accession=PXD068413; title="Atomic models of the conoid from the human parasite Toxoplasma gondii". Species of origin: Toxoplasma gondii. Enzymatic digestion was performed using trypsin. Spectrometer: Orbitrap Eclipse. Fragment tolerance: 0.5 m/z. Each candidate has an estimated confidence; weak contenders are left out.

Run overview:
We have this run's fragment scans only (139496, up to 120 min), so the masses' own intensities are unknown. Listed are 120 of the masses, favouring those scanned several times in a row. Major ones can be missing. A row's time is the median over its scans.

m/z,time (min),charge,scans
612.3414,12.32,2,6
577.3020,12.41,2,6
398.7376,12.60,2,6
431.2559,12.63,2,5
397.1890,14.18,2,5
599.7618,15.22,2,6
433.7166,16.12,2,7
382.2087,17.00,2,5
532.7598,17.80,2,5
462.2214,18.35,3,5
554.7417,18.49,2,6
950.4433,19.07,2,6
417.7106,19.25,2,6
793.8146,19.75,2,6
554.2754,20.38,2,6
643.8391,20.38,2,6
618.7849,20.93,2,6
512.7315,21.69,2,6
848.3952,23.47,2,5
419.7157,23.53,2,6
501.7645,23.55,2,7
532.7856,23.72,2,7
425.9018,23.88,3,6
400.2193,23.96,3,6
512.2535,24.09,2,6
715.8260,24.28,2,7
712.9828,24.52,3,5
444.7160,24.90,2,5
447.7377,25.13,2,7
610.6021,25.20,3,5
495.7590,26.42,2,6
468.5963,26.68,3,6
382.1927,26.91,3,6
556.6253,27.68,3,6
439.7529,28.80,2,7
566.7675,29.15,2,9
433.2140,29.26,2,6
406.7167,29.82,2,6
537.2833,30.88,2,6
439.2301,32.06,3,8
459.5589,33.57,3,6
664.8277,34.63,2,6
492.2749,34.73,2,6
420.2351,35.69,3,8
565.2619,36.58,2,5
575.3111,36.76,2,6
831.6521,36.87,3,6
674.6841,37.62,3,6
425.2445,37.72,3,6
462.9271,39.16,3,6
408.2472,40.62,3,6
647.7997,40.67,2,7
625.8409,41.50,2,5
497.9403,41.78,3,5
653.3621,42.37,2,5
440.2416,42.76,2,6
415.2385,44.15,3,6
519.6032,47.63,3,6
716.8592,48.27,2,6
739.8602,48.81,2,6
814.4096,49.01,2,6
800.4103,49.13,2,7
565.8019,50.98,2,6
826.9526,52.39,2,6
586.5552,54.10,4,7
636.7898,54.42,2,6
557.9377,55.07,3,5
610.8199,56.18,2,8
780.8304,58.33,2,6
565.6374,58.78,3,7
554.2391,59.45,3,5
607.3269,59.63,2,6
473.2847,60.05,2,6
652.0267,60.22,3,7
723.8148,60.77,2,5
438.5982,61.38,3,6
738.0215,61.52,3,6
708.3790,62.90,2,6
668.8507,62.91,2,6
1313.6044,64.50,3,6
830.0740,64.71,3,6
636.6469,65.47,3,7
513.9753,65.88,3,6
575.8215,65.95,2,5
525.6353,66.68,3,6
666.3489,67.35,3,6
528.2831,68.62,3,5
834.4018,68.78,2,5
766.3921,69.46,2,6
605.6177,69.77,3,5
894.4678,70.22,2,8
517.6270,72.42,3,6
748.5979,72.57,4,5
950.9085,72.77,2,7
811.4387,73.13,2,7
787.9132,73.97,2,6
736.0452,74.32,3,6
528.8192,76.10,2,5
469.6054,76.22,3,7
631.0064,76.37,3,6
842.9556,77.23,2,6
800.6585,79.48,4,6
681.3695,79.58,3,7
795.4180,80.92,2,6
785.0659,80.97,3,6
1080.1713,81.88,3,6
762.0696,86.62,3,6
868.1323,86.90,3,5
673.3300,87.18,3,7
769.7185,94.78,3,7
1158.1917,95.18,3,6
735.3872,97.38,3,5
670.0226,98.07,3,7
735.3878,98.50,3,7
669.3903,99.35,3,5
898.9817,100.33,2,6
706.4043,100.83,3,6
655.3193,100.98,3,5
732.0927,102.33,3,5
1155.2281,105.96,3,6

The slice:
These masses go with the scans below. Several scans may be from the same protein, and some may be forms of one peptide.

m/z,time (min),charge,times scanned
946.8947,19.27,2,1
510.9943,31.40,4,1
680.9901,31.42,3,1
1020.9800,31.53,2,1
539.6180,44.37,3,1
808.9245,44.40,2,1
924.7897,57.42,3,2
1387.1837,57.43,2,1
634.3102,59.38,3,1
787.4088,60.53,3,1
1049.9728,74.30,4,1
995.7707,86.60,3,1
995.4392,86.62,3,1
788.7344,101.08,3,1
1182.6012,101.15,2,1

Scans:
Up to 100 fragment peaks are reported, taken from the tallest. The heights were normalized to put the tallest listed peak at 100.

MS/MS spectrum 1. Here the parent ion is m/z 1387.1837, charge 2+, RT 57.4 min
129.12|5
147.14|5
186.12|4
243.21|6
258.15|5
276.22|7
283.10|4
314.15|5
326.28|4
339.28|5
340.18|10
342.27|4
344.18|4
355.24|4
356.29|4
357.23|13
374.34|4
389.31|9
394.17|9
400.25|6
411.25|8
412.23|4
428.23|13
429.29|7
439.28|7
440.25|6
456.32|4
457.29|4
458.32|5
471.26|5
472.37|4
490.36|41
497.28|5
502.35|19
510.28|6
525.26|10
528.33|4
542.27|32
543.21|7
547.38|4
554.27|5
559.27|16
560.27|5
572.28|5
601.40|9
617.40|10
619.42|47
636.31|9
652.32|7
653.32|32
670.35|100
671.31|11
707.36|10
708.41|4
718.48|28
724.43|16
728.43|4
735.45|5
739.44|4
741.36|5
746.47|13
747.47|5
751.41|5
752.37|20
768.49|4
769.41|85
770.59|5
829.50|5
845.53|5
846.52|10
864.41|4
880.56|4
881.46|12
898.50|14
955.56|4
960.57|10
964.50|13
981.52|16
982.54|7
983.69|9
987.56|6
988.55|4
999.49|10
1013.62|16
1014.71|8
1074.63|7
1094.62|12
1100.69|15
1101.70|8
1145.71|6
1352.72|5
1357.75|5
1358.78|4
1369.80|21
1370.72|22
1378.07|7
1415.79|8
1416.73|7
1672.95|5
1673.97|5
Annotated peaks:
mz,ion
147.14,y1
374.34,y3
502.35,y5
617.40,y6
746.47,y7
845.53,y8
1013.62,y10
1357.75,y13
344.18,b5
457.29,b6
528.33,b7
987.56,b11
1415.79,b15
964.50,b20 2+
129.12,y1-H2O
357.23,y3-NH3
728.43,y7-H2O
898.50,y9-H2O
326.28,b5-H2O
439.28,b6-H2O
510.28,b7-H2O
1100.69,y11 or b12
747.47,y7 M+1
988.55,b11 M+1
1014.71,y10 M+1
1358.78,y13 M+1
1416.73,b15 M+1
Candidate sequences:
* ASGAGLASEKDLSLDQESPAVEDGAQVK via the M+1 peak: 99%

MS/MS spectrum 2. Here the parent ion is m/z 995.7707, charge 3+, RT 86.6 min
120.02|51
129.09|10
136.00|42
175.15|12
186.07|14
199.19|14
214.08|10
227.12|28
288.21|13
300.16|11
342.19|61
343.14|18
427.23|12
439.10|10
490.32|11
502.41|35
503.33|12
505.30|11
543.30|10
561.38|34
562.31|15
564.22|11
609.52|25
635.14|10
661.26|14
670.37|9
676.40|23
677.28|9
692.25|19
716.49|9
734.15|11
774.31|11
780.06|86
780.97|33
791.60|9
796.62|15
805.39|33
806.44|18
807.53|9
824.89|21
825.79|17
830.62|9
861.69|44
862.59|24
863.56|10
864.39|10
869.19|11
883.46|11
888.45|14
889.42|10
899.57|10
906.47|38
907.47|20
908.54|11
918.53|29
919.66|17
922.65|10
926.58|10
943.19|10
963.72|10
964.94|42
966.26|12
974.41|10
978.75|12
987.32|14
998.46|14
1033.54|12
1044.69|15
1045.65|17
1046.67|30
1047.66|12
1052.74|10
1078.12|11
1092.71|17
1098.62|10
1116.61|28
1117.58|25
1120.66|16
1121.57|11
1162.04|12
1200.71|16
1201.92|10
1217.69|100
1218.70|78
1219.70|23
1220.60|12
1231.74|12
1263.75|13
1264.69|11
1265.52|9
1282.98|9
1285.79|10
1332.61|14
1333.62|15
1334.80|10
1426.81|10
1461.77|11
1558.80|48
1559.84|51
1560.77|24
Annotated peaks:
mz,ion
175.15,y1
288.21,y2
561.38,y5
676.40,y6
805.39,y7
918.53,y8
1033.54,y9
1120.66,y10
1217.69,y11
609.52,y11 2+
1332.61,y12
1461.77,y13
1558.80,y14
780.06,y14 2+
861.69,y15 2+
490.32,b4
906.47,b8
502.41,b9 2+
1116.61,b10
1263.75,b11
1426.81,b12
888.45,b8-H2O
120.02,immonium F
136.00,immonium Y
562.31,y5 M+1
677.28,y6 M+1
806.44,y7 M+1
907.47,b8 M+1
919.66,y8 M+1
1117.58,b10 M+1
1121.57,y10 M+1
1218.70,y11 M+1
1264.69,b11 M+1
1333.62,y12 M+1
1559.84,y14 M+1
Candidate sequences:
* TLQM(ox)DEGDPLFYPEDPSDLEDSGEIR via the M+1 peak: 90%

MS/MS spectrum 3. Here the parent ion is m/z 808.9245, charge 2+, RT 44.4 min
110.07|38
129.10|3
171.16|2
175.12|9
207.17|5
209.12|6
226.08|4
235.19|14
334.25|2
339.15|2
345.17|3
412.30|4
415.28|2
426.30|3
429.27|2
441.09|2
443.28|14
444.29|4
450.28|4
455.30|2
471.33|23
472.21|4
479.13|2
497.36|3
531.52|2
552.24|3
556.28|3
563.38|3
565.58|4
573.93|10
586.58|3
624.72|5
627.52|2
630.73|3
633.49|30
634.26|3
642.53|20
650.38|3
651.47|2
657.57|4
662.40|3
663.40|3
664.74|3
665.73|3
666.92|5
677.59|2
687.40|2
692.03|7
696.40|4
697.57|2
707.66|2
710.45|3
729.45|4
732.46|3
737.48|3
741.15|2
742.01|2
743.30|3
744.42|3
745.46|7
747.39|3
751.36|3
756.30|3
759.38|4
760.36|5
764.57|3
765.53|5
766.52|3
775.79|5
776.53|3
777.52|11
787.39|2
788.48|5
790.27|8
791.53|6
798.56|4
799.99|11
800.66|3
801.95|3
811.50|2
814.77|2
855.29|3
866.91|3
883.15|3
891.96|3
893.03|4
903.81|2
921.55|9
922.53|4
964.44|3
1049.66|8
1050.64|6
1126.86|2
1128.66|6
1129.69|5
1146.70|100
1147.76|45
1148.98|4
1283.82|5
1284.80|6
Annotated peaks:
mz,ion
175.12,y1
450.28,y4
563.38,y5
650.38,y6
737.48,y7
921.55,y9
1049.66,y10
1146.70,y11
573.93,y11 2+
1283.82,y12
642.53,y12 2+
235.19,b2
334.25,b3
471.33,b4
696.40,b6
1128.66,y11-H2O
207.17,a2
443.28,a4
633.49,y12-H2O 2+ or y6-NH3
799.99,p-H2O 2+
110.07,immonium H
472.21,b4 M+1
697.57,b6 M+1
922.53,y9 M+1
1050.64,y10 M+1
1147.76,y11 M+1
Candidate sequences:
* SFVHPQLASSLSTSR: 99%

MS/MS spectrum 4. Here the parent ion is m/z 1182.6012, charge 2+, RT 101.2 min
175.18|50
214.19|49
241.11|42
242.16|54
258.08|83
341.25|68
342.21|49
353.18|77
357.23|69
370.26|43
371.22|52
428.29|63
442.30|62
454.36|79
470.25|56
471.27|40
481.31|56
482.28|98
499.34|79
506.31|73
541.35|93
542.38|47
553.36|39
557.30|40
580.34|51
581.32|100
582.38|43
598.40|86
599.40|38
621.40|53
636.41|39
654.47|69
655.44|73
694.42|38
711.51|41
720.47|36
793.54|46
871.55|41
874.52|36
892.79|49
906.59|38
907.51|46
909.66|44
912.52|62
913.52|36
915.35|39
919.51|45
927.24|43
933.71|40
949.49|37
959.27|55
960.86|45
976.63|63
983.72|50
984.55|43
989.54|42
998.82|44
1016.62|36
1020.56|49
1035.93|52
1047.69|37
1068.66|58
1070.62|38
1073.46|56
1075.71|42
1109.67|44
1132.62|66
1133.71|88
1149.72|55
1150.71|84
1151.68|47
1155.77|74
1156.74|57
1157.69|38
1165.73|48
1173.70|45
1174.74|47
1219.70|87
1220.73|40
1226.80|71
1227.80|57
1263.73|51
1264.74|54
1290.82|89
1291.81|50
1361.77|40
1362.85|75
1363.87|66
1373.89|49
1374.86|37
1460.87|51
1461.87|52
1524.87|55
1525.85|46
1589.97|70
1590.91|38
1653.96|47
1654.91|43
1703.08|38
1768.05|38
Annotated peaks:
mz,ion
175.18,y1
506.31,y4
621.40,y5
720.47,y6
976.63,y8
1075.71,y9
1132.62,y10
1219.70,y11
1290.82,y12
1524.87,y14
1653.96,y15
933.71,y17 2+
242.16,b2
370.26,b3
499.34,b4
598.40,b5
711.51,b6
481.31,b4-H2O
482.28,b4-NH3
694.42,b6-NH3
214.19,a2
1173.70,p-H2O 2+
599.40,b5 M+1
1220.73,y11 M+1
1291.81,y12 M+1
1525.85,y14 M+1
1654.91,y15 M+1
Candidate sequences:
* QIQEVIESFASGVQQVDALM(ox)R: 99%

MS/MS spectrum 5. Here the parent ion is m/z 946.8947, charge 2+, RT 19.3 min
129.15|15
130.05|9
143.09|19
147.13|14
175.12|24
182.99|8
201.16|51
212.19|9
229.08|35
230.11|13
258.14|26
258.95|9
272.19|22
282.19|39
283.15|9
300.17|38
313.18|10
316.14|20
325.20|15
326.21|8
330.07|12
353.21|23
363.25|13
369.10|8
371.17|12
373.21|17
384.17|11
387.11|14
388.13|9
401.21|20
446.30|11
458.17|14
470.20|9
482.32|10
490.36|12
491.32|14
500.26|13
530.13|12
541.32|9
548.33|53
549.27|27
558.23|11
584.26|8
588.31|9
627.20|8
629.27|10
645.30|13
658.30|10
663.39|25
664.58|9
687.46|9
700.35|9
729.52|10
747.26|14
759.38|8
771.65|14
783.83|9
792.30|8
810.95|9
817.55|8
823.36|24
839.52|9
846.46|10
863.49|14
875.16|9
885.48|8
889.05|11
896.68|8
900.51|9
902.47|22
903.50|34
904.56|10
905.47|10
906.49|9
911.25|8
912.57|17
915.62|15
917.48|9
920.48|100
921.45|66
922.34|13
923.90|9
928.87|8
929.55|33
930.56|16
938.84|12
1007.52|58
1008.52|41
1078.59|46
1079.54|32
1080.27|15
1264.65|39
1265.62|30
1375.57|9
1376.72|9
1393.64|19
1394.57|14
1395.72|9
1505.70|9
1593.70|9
Annotated peaks:
mz,ion
147.13,y1
363.25,y3
491.32,y5
548.33,y6
663.39,y7
823.36,y8
920.48,y9
1007.52,y10
1078.59,y11
1264.65,y13
1393.64,y14
1593.70,y16
229.08,b2
300.17,b3
371.17,b4
500.26,b5
629.27,b6
129.15,y1-H2O
902.47,y9-H2O
282.19,b3-H2O
353.21,b4-H2O
482.32,b5-H2O
201.16,a2
272.19,a3
658.30,a7
664.58,y7 M+1
921.45,y9 M+1
1008.52,y10 M+1
1079.54,y11 M+1
1265.62,y13 M+1
1394.57,y14 M+1
Candidate sequences:
* EVAAEEGEASPC(cam)DGGASEK: 99%

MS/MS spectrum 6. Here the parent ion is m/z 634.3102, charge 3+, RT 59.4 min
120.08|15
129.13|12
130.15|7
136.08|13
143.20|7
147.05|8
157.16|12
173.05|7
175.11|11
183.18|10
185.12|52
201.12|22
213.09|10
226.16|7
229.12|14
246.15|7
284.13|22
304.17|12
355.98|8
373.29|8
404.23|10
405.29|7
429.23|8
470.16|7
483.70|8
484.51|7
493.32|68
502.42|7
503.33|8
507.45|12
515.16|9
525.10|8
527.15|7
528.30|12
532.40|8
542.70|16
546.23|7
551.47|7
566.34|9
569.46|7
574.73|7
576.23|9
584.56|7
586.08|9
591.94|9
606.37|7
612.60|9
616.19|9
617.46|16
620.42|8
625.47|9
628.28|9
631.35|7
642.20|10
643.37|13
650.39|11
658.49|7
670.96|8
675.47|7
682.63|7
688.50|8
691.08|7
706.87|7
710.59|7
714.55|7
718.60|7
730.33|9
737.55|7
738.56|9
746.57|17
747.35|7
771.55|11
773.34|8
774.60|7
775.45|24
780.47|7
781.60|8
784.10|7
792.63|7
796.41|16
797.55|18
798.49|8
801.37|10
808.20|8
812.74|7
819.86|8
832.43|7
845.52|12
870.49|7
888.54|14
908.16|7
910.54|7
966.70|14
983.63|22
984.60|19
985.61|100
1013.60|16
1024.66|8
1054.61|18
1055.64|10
Annotated peaks:
mz,ion
502.42,y5
617.46,y6
746.57,y7
845.52,y8
1013.60,y10
507.45,y10 2+
888.54,b8
985.61,b9
493.32,b9 2+
870.49,b8-H2O
Candidate sequences:
* DLSLDQESPAVEDGAQVK: 99%

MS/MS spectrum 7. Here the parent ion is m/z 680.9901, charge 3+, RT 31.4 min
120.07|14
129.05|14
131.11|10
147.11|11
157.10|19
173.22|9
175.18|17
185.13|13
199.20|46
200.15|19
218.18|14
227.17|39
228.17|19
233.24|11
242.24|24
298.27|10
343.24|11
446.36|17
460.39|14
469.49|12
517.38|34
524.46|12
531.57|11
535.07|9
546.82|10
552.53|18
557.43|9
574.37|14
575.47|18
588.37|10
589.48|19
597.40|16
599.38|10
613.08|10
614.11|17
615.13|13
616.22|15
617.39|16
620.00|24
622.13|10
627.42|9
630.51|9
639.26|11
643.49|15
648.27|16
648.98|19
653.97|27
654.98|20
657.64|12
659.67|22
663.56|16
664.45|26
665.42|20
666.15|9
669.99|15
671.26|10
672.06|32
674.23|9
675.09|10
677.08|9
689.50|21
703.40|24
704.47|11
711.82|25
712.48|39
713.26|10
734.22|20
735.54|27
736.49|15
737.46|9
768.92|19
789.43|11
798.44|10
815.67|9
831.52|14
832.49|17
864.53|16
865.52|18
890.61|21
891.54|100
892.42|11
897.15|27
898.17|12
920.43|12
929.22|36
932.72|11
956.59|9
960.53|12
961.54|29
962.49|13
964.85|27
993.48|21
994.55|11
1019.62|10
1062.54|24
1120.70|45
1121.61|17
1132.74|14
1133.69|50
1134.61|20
Annotated peaks:
mz,ion
175.18,y1
460.39,y4
517.38,y5
664.45,y6
735.54,y7
864.53,y8
993.48,y9
734.22,y13 2+
929.22,y16 2+
185.13,b2
712.48,b6
920.43,b8
653.97,b11 2+
689.50,b12 2+
157.10,a2 or y1-H2O
589.48,b10 2+ or b16 3+
120.07,immonium F
736.49,y7 M+1
994.55,y9 M+1
Candidate sequences:
* LADM(ox)QHAHQEEAFGALTR: 99%

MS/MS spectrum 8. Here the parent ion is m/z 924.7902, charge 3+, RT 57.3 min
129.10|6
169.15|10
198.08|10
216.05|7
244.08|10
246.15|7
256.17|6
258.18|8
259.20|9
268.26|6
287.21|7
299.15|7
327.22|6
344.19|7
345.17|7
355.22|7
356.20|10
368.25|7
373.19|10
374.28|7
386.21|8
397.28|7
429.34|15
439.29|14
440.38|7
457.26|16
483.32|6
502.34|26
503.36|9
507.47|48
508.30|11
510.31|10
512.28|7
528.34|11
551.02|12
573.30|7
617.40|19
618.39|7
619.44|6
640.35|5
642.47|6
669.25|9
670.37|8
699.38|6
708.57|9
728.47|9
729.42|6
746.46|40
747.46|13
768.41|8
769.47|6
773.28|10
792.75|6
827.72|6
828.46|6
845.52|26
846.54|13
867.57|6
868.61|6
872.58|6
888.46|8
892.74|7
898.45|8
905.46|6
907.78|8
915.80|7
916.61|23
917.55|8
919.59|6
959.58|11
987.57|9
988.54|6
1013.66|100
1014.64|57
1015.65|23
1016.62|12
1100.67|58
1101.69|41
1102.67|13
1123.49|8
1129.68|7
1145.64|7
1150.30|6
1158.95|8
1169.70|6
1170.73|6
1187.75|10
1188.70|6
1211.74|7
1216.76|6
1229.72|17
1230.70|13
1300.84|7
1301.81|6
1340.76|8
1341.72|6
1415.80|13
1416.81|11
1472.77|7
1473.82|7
Relative to scan 6, the neutral mass is about 871.44 Da heavier. The peaks in common include scan 6's y5, y6, y7, y8, y10 and y10 2+.
Annotated peaks:
mz,ion
502.34,y5
617.40,y6
746.46,y7
845.52,y8
916.61,y9
1013.66,y10
507.47,y10 2+
1229.72,y12
1472.77,y14
216.05,b3
287.21,b4
344.19,b5
457.26,b6
528.34,b7
872.58,b10
987.57,b11
1187.75,b13
1300.84,b14
1415.80,b15
708.57,b15 2+
1211.74,y12-H2O
1340.76,y13-NH3
198.08,b3-H2O
439.29,b6-H2O
510.31,b7-H2O
1169.70,b13-H2O
259.20,a4
429.34,a6
959.58,a11
551.02,b12 2+ or y11 2+
1100.67,y11 or b12
503.36,y5 M+1
618.39,y6 M+1
747.46,y7 M+1
846.54,y8 M+1
917.55,y9 M+1
988.54,b11 M+1
1014.64,y10 M+1
1188.70,b13 M+1
1230.70,y12 M+1
1301.81,b14 M+1
1341.72,y13-NH3 M+1
1416.81,b15 M+1
1473.82,y14 M+1
Candidate sequences:
* ASGAGLASEKDLSLDQESPAVEDGAQVK: 99%

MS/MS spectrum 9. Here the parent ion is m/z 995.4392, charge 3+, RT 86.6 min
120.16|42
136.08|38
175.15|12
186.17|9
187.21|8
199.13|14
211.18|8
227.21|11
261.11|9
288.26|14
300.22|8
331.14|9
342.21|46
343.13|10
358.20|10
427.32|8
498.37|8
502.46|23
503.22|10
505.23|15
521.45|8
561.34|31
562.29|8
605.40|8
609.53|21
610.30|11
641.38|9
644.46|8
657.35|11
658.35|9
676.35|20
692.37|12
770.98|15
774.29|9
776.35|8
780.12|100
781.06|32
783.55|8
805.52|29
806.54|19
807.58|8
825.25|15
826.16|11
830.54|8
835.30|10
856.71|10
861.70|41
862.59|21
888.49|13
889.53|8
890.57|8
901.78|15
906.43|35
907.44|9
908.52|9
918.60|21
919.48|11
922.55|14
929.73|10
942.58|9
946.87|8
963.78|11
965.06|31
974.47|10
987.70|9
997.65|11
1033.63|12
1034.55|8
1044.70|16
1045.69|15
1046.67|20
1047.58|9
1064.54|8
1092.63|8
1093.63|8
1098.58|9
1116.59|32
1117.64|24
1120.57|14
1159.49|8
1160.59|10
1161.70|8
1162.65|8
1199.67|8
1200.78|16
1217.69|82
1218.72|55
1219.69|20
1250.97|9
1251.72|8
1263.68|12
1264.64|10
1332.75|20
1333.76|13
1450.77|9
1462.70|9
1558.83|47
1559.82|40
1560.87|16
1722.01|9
Annotated peaks:
mz,ion
175.15,y1
288.26,y2
561.34,y5
676.35,y6
805.52,y7
918.60,y8
1033.63,y9
1120.57,y10
1217.69,y11
609.53,y11 2+
1332.75,y12
1558.83,y14
780.12,y14 2+
1722.01,y15
861.70,y15 2+
605.40,b5
906.43,b8
1116.59,b10
1263.68,b11
1199.67,y11-H2O
770.98,y14-H2O 2+
888.49,b8-H2O
1098.58,b10-H2O
120.16,immonium F
136.08,immonium Y
562.29,y5 M+1
806.54,y7 M+1
889.53,b8-H2O M+1
907.44,b8 M+1
919.48,y8 M+1
1034.55,y9 M+1
1117.64,b10 M+1
1218.72,y11 M+1
1264.64,b11 M+1
1333.76,y12 M+1
1559.82,y14 M+1
Candidate sequences:
* TLQM(ox)DEGDPLFYPEDPSDLEDSGEIR: 99%

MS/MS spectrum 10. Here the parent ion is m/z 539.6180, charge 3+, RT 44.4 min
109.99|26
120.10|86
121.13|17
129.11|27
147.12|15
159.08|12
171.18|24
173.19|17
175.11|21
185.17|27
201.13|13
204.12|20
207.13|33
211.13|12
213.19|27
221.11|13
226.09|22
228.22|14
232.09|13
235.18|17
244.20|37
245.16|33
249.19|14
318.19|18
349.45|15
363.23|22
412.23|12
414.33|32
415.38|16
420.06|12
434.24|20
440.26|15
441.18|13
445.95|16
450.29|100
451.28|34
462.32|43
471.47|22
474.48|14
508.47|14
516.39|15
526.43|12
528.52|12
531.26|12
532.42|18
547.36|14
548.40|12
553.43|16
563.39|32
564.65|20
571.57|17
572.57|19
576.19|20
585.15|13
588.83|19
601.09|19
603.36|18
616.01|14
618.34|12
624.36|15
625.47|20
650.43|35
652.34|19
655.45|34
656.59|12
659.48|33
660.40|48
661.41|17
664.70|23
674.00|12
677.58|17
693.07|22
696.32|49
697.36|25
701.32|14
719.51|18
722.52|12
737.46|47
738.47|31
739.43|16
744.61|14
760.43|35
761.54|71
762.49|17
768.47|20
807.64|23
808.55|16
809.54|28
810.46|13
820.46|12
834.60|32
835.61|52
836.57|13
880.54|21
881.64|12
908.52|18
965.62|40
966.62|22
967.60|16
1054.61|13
The same neutral mass as scan 3, at another charge and at about the same time. Shared peaks include scan 3's b2, b6, y1, y4, y5, y6 and y7.
Annotated peaks:
mz,ion
175.11,y1
363.23,y3
450.29,y4
563.39,y5
650.43,y6
737.46,y7
235.18,b2
696.32,b6
809.54,b7
880.54,b8
1054.61,b10
207.13,a2
120.10,immonium F
451.28,y4 M+1
697.36,b6 M+1
810.46,b7 M+1
881.64,b8 M+1
Candidate sequences:
* SFVHPQLASSLSTSR: 99%

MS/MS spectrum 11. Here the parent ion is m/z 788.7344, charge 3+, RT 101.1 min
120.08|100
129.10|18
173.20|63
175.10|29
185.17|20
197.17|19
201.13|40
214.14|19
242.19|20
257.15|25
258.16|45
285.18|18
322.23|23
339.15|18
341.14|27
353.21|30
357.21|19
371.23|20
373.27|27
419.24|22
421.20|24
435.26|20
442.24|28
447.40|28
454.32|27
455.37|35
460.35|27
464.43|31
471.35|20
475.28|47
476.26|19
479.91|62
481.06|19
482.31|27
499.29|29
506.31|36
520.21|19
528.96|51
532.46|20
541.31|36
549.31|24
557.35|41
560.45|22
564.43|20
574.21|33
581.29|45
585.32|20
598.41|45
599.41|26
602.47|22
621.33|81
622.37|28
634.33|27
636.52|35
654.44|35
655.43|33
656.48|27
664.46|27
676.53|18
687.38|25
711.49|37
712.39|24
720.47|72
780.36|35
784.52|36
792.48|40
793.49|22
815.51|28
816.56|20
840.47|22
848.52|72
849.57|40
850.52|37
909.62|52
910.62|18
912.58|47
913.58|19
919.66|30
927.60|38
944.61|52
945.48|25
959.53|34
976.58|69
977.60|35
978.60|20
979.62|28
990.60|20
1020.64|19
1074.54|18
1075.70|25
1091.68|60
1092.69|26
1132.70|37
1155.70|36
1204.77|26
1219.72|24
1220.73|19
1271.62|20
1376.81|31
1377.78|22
Same neutral mass as scan 4, in a different charge state and at about the same time. Recurring here: scan 4's y1, y4, y5, y6, y8, y9, y10 and y11.
Annotated peaks:
mz,ion
175.10,y1
322.23,y2
435.26,y3
506.31,y4
621.33,y5
720.47,y6
848.52,y7
976.58,y8
1075.70,y9
1132.70,y10
1219.72,y11
242.19,b2
499.29,b4
598.41,b5
711.49,b6
840.47,b7
927.60,b8
1074.54,b9
353.21,b3-NH3
482.31,b4-NH3
564.43,b10-H2O 2+
636.52,b12-H2O 2+
214.14,a2
471.35,a4
120.08,immonium F
622.37,y5 M+1
849.57,y7 M+1
977.60,y8 M+1
1220.73,y11 M+1
Candidate sequences:
* QIQEVIESFASGVQQVDALM(ox)R: 99%

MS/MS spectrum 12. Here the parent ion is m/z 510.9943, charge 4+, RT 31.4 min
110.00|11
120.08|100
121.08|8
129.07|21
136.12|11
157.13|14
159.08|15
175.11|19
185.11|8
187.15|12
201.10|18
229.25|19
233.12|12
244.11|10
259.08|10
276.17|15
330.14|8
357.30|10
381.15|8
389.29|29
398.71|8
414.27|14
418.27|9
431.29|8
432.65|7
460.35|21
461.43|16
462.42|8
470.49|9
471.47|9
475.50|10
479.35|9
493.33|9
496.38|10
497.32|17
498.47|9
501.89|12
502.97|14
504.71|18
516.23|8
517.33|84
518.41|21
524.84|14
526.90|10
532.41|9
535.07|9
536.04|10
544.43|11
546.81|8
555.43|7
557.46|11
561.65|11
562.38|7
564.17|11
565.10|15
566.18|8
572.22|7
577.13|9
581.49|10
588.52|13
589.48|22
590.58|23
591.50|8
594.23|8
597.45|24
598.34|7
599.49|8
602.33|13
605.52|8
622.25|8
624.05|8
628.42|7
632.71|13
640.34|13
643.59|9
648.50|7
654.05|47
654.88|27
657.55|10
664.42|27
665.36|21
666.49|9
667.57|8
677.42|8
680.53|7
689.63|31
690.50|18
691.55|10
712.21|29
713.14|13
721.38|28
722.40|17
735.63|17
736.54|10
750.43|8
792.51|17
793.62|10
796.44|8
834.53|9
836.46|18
Same neutral mass as scan 7, in a different charge state and at about the same time. Shared peaks include scan 7's b2, b11 2+, b12 2+, y1, y4, y5 and y6.
Annotated peaks:
mz,ion
175.11,y1
276.17,y2
389.29,y3
460.35,y4
517.33,y5
664.42,y6
497.32,y9 2+
185.11,b2
524.84,b9 2+
654.05,b11 2+
689.63,b12 2+
157.13,a2 or y1-H2O
120.08,immonium F
518.41,y5 M+1
Candidate sequences:
* LADM(ox)QHAHQEEAFGALTR: 99%

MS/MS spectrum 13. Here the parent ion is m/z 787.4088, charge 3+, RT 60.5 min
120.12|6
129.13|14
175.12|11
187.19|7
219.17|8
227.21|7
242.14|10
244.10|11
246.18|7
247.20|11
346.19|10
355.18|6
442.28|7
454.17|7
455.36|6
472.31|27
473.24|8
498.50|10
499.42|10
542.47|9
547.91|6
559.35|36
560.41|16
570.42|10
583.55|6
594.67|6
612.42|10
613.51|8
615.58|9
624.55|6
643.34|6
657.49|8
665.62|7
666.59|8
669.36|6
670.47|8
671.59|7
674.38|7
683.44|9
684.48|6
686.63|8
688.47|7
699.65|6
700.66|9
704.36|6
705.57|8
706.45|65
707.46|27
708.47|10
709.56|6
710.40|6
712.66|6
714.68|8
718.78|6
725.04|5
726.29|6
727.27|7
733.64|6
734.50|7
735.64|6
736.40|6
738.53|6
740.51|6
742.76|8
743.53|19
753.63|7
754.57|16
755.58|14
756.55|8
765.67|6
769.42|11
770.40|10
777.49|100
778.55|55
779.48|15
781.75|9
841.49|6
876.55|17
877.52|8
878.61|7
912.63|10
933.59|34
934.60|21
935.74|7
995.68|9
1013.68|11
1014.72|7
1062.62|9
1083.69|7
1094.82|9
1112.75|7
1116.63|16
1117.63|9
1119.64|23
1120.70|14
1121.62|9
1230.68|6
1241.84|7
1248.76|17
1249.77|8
Annotated peaks:
mz,ion
175.12,y1
246.18,y2
472.31,y4
559.35,y5
706.45,y6
777.49,y7
876.55,y8
933.59,y9
1062.62,y10
1119.64,y11
1248.76,y12
674.38,y13 2+
725.04,y14 2+
242.14,b2
499.42,b4
612.42,b5
683.44,b6
754.57,b7
841.49,b8
912.63,b9
1013.68,b10
1112.75,b11
1241.84,b12
714.68,b14 2+
688.47,y6-H2O
1230.68,y12-H2O
995.68,b10-H2O
705.57,b14-H2O 2+
781.75,p-H2O 3+
120.12,immonium F
473.24,y4 M+1
707.46,y6 M+1
778.55,y7 M+1
877.52,y8 M+1
934.60,y9 M+1
1014.72,b10 M+1
1120.70,y11 M+1
1249.77,y12 M+1
Candidate sequences:
* LKQELAASATVEGEGVAFSPEAR: 99%

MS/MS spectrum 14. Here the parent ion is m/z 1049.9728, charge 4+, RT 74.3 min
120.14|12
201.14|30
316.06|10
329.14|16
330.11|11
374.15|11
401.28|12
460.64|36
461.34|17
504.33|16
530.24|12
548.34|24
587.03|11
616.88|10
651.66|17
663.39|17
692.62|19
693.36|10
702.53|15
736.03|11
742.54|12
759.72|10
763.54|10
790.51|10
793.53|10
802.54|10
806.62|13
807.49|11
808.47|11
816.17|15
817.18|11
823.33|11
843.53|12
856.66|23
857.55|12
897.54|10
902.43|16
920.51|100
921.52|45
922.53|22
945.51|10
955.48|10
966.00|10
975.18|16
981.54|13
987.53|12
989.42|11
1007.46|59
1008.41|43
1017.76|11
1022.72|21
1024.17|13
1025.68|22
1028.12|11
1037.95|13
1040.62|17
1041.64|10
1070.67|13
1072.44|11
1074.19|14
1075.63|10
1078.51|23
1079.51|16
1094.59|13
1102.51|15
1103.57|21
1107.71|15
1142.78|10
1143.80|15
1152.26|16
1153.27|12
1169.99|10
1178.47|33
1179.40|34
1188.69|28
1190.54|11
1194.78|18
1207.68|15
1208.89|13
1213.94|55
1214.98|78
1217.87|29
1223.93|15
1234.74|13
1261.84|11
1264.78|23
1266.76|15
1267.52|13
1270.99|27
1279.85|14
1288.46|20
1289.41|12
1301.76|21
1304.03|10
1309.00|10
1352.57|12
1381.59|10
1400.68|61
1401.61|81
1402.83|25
Annotated peaks:
mz,ion
548.34,y6
663.39,y7
823.33,y8
920.51,y9
460.64,y9 2+
1007.46,y10
1078.51,y11
1207.68,y12
955.48,b9
816.17,b15 2+
1266.76,b23 2+
902.43,y9-H2O
989.42,y10-H2O
1190.54,y12-NH3
1143.80,b21-H2O 2+
201.14,a2
120.14,immonium F
921.52,y9 M+1
1008.41,y10 M+1
1079.51,y11 M+1
Candidate sequences:
* EVPEGEEKGDLFQATVESETKEVAAEEGEASPC(cam)DGGASEK via the M+1 peak: 90%

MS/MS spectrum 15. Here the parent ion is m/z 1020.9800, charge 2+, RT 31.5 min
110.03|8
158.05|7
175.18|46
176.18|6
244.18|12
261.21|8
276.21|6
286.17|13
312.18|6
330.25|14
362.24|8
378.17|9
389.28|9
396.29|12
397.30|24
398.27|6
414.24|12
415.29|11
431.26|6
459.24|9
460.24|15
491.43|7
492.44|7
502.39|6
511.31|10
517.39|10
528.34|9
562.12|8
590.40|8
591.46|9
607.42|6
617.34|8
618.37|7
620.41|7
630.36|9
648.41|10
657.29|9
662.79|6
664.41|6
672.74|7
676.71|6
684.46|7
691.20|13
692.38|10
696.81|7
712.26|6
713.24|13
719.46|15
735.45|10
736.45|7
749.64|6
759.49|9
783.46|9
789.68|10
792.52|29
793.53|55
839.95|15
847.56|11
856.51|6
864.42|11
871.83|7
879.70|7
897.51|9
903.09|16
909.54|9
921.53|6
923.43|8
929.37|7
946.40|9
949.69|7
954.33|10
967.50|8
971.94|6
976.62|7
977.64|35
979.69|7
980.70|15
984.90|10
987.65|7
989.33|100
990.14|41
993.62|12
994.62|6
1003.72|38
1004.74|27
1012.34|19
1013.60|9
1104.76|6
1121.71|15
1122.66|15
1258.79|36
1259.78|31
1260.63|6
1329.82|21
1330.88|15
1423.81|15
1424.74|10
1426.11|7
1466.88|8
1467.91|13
Same neutral mass as scan 12, at another charge and at about the same time. Shared peaks include that scan's y1, y2, y3, y5 and y6.
Annotated peaks:
mz,ion
175.18,y1
276.21,y2
389.28,y3
517.39,y5
664.41,y6
735.45,y7
993.62,y9
1121.71,y10
1258.79,y11
1329.82,y12
1466.88,y13
783.46,b7
847.56,y8-NH3
976.62,y9-NH3
1104.76,y10-NH3
684.46,a6
1012.34,p-H2O 2+
994.62,y9 M+1
1259.78,y11 M+1
1330.88,y12 M+1
Candidate sequences:
* LADM(ox)QHAHQEEAFGALTR: 99%

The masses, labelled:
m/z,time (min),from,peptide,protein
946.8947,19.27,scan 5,EVAAEEGEASPC(cam)DGGASEK,LETM1 family protein (S8EWP8)
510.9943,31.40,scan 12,LADM(ox)QHAHQEEAFGALTR,LETM1 family protein (S8EWP8)
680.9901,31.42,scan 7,LADM(ox)QHAHQEEAFGALTR,LETM1 family protein (S8EWP8)
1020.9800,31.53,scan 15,LADM(ox)QHAHQEEAFGALTR,LETM1 family protein (S8EWP8)
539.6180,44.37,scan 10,SFVHPQLASSLSTSR,LETM1 family protein (S8EWP8)
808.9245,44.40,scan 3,SFVHPQLASSLSTSR,LETM1 family protein (S8EWP8)
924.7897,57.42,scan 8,ASGAGLASEKDLSLDQESPAVEDGAQVK,LETM1 family protein (S8EWP8)
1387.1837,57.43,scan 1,ASGAGLASEKDLSLDQESPAVEDGAQVK via the M+1 peak,LETM1 family protein (S8EWP8)
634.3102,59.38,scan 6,DLSLDQESPAVEDGAQVK,LETM1 family protein (S8EWP8)
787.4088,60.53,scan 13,LKQELAASATVEGEGVAFSPEAR,LETM1 family protein (S8EWP8)
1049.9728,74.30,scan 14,EVPEGEEKGDLFQATVESETKEVAAEEGEASPC(cam)DGGASEK via the M+1 peak,LETM1 family protein (S8EWP8)
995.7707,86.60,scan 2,TLQM(ox)DEGDPLFYPEDPSDLEDSGEIR via the M+1 peak,LETM1 family protein (S8EWP8)
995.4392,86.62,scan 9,TLQM(ox)DEGDPLFYPEDPSDLEDSGEIR,LETM1 family protein (S8EWP8)
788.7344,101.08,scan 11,QIQEVIESFASGVQQVDALM(ox)R,LETM1 family protein (S8EWP8)
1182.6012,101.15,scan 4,QIQEVIESFASGVQQVDALM(ox)R,LETM1 family protein (S8EWP8)

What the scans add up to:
- Scans 1, 2, 3, 4, 5, 6, 7, 8, 9, 10, 11, 12, 13, 14 and 15: 9 peptides of LETM1 family protein (TGME49_288400, S8EWP8). These scans cover residues 812-851, 884-901, 911-933, 992-1012, 1016-1056 and 1065-1092 of its 1096 residues.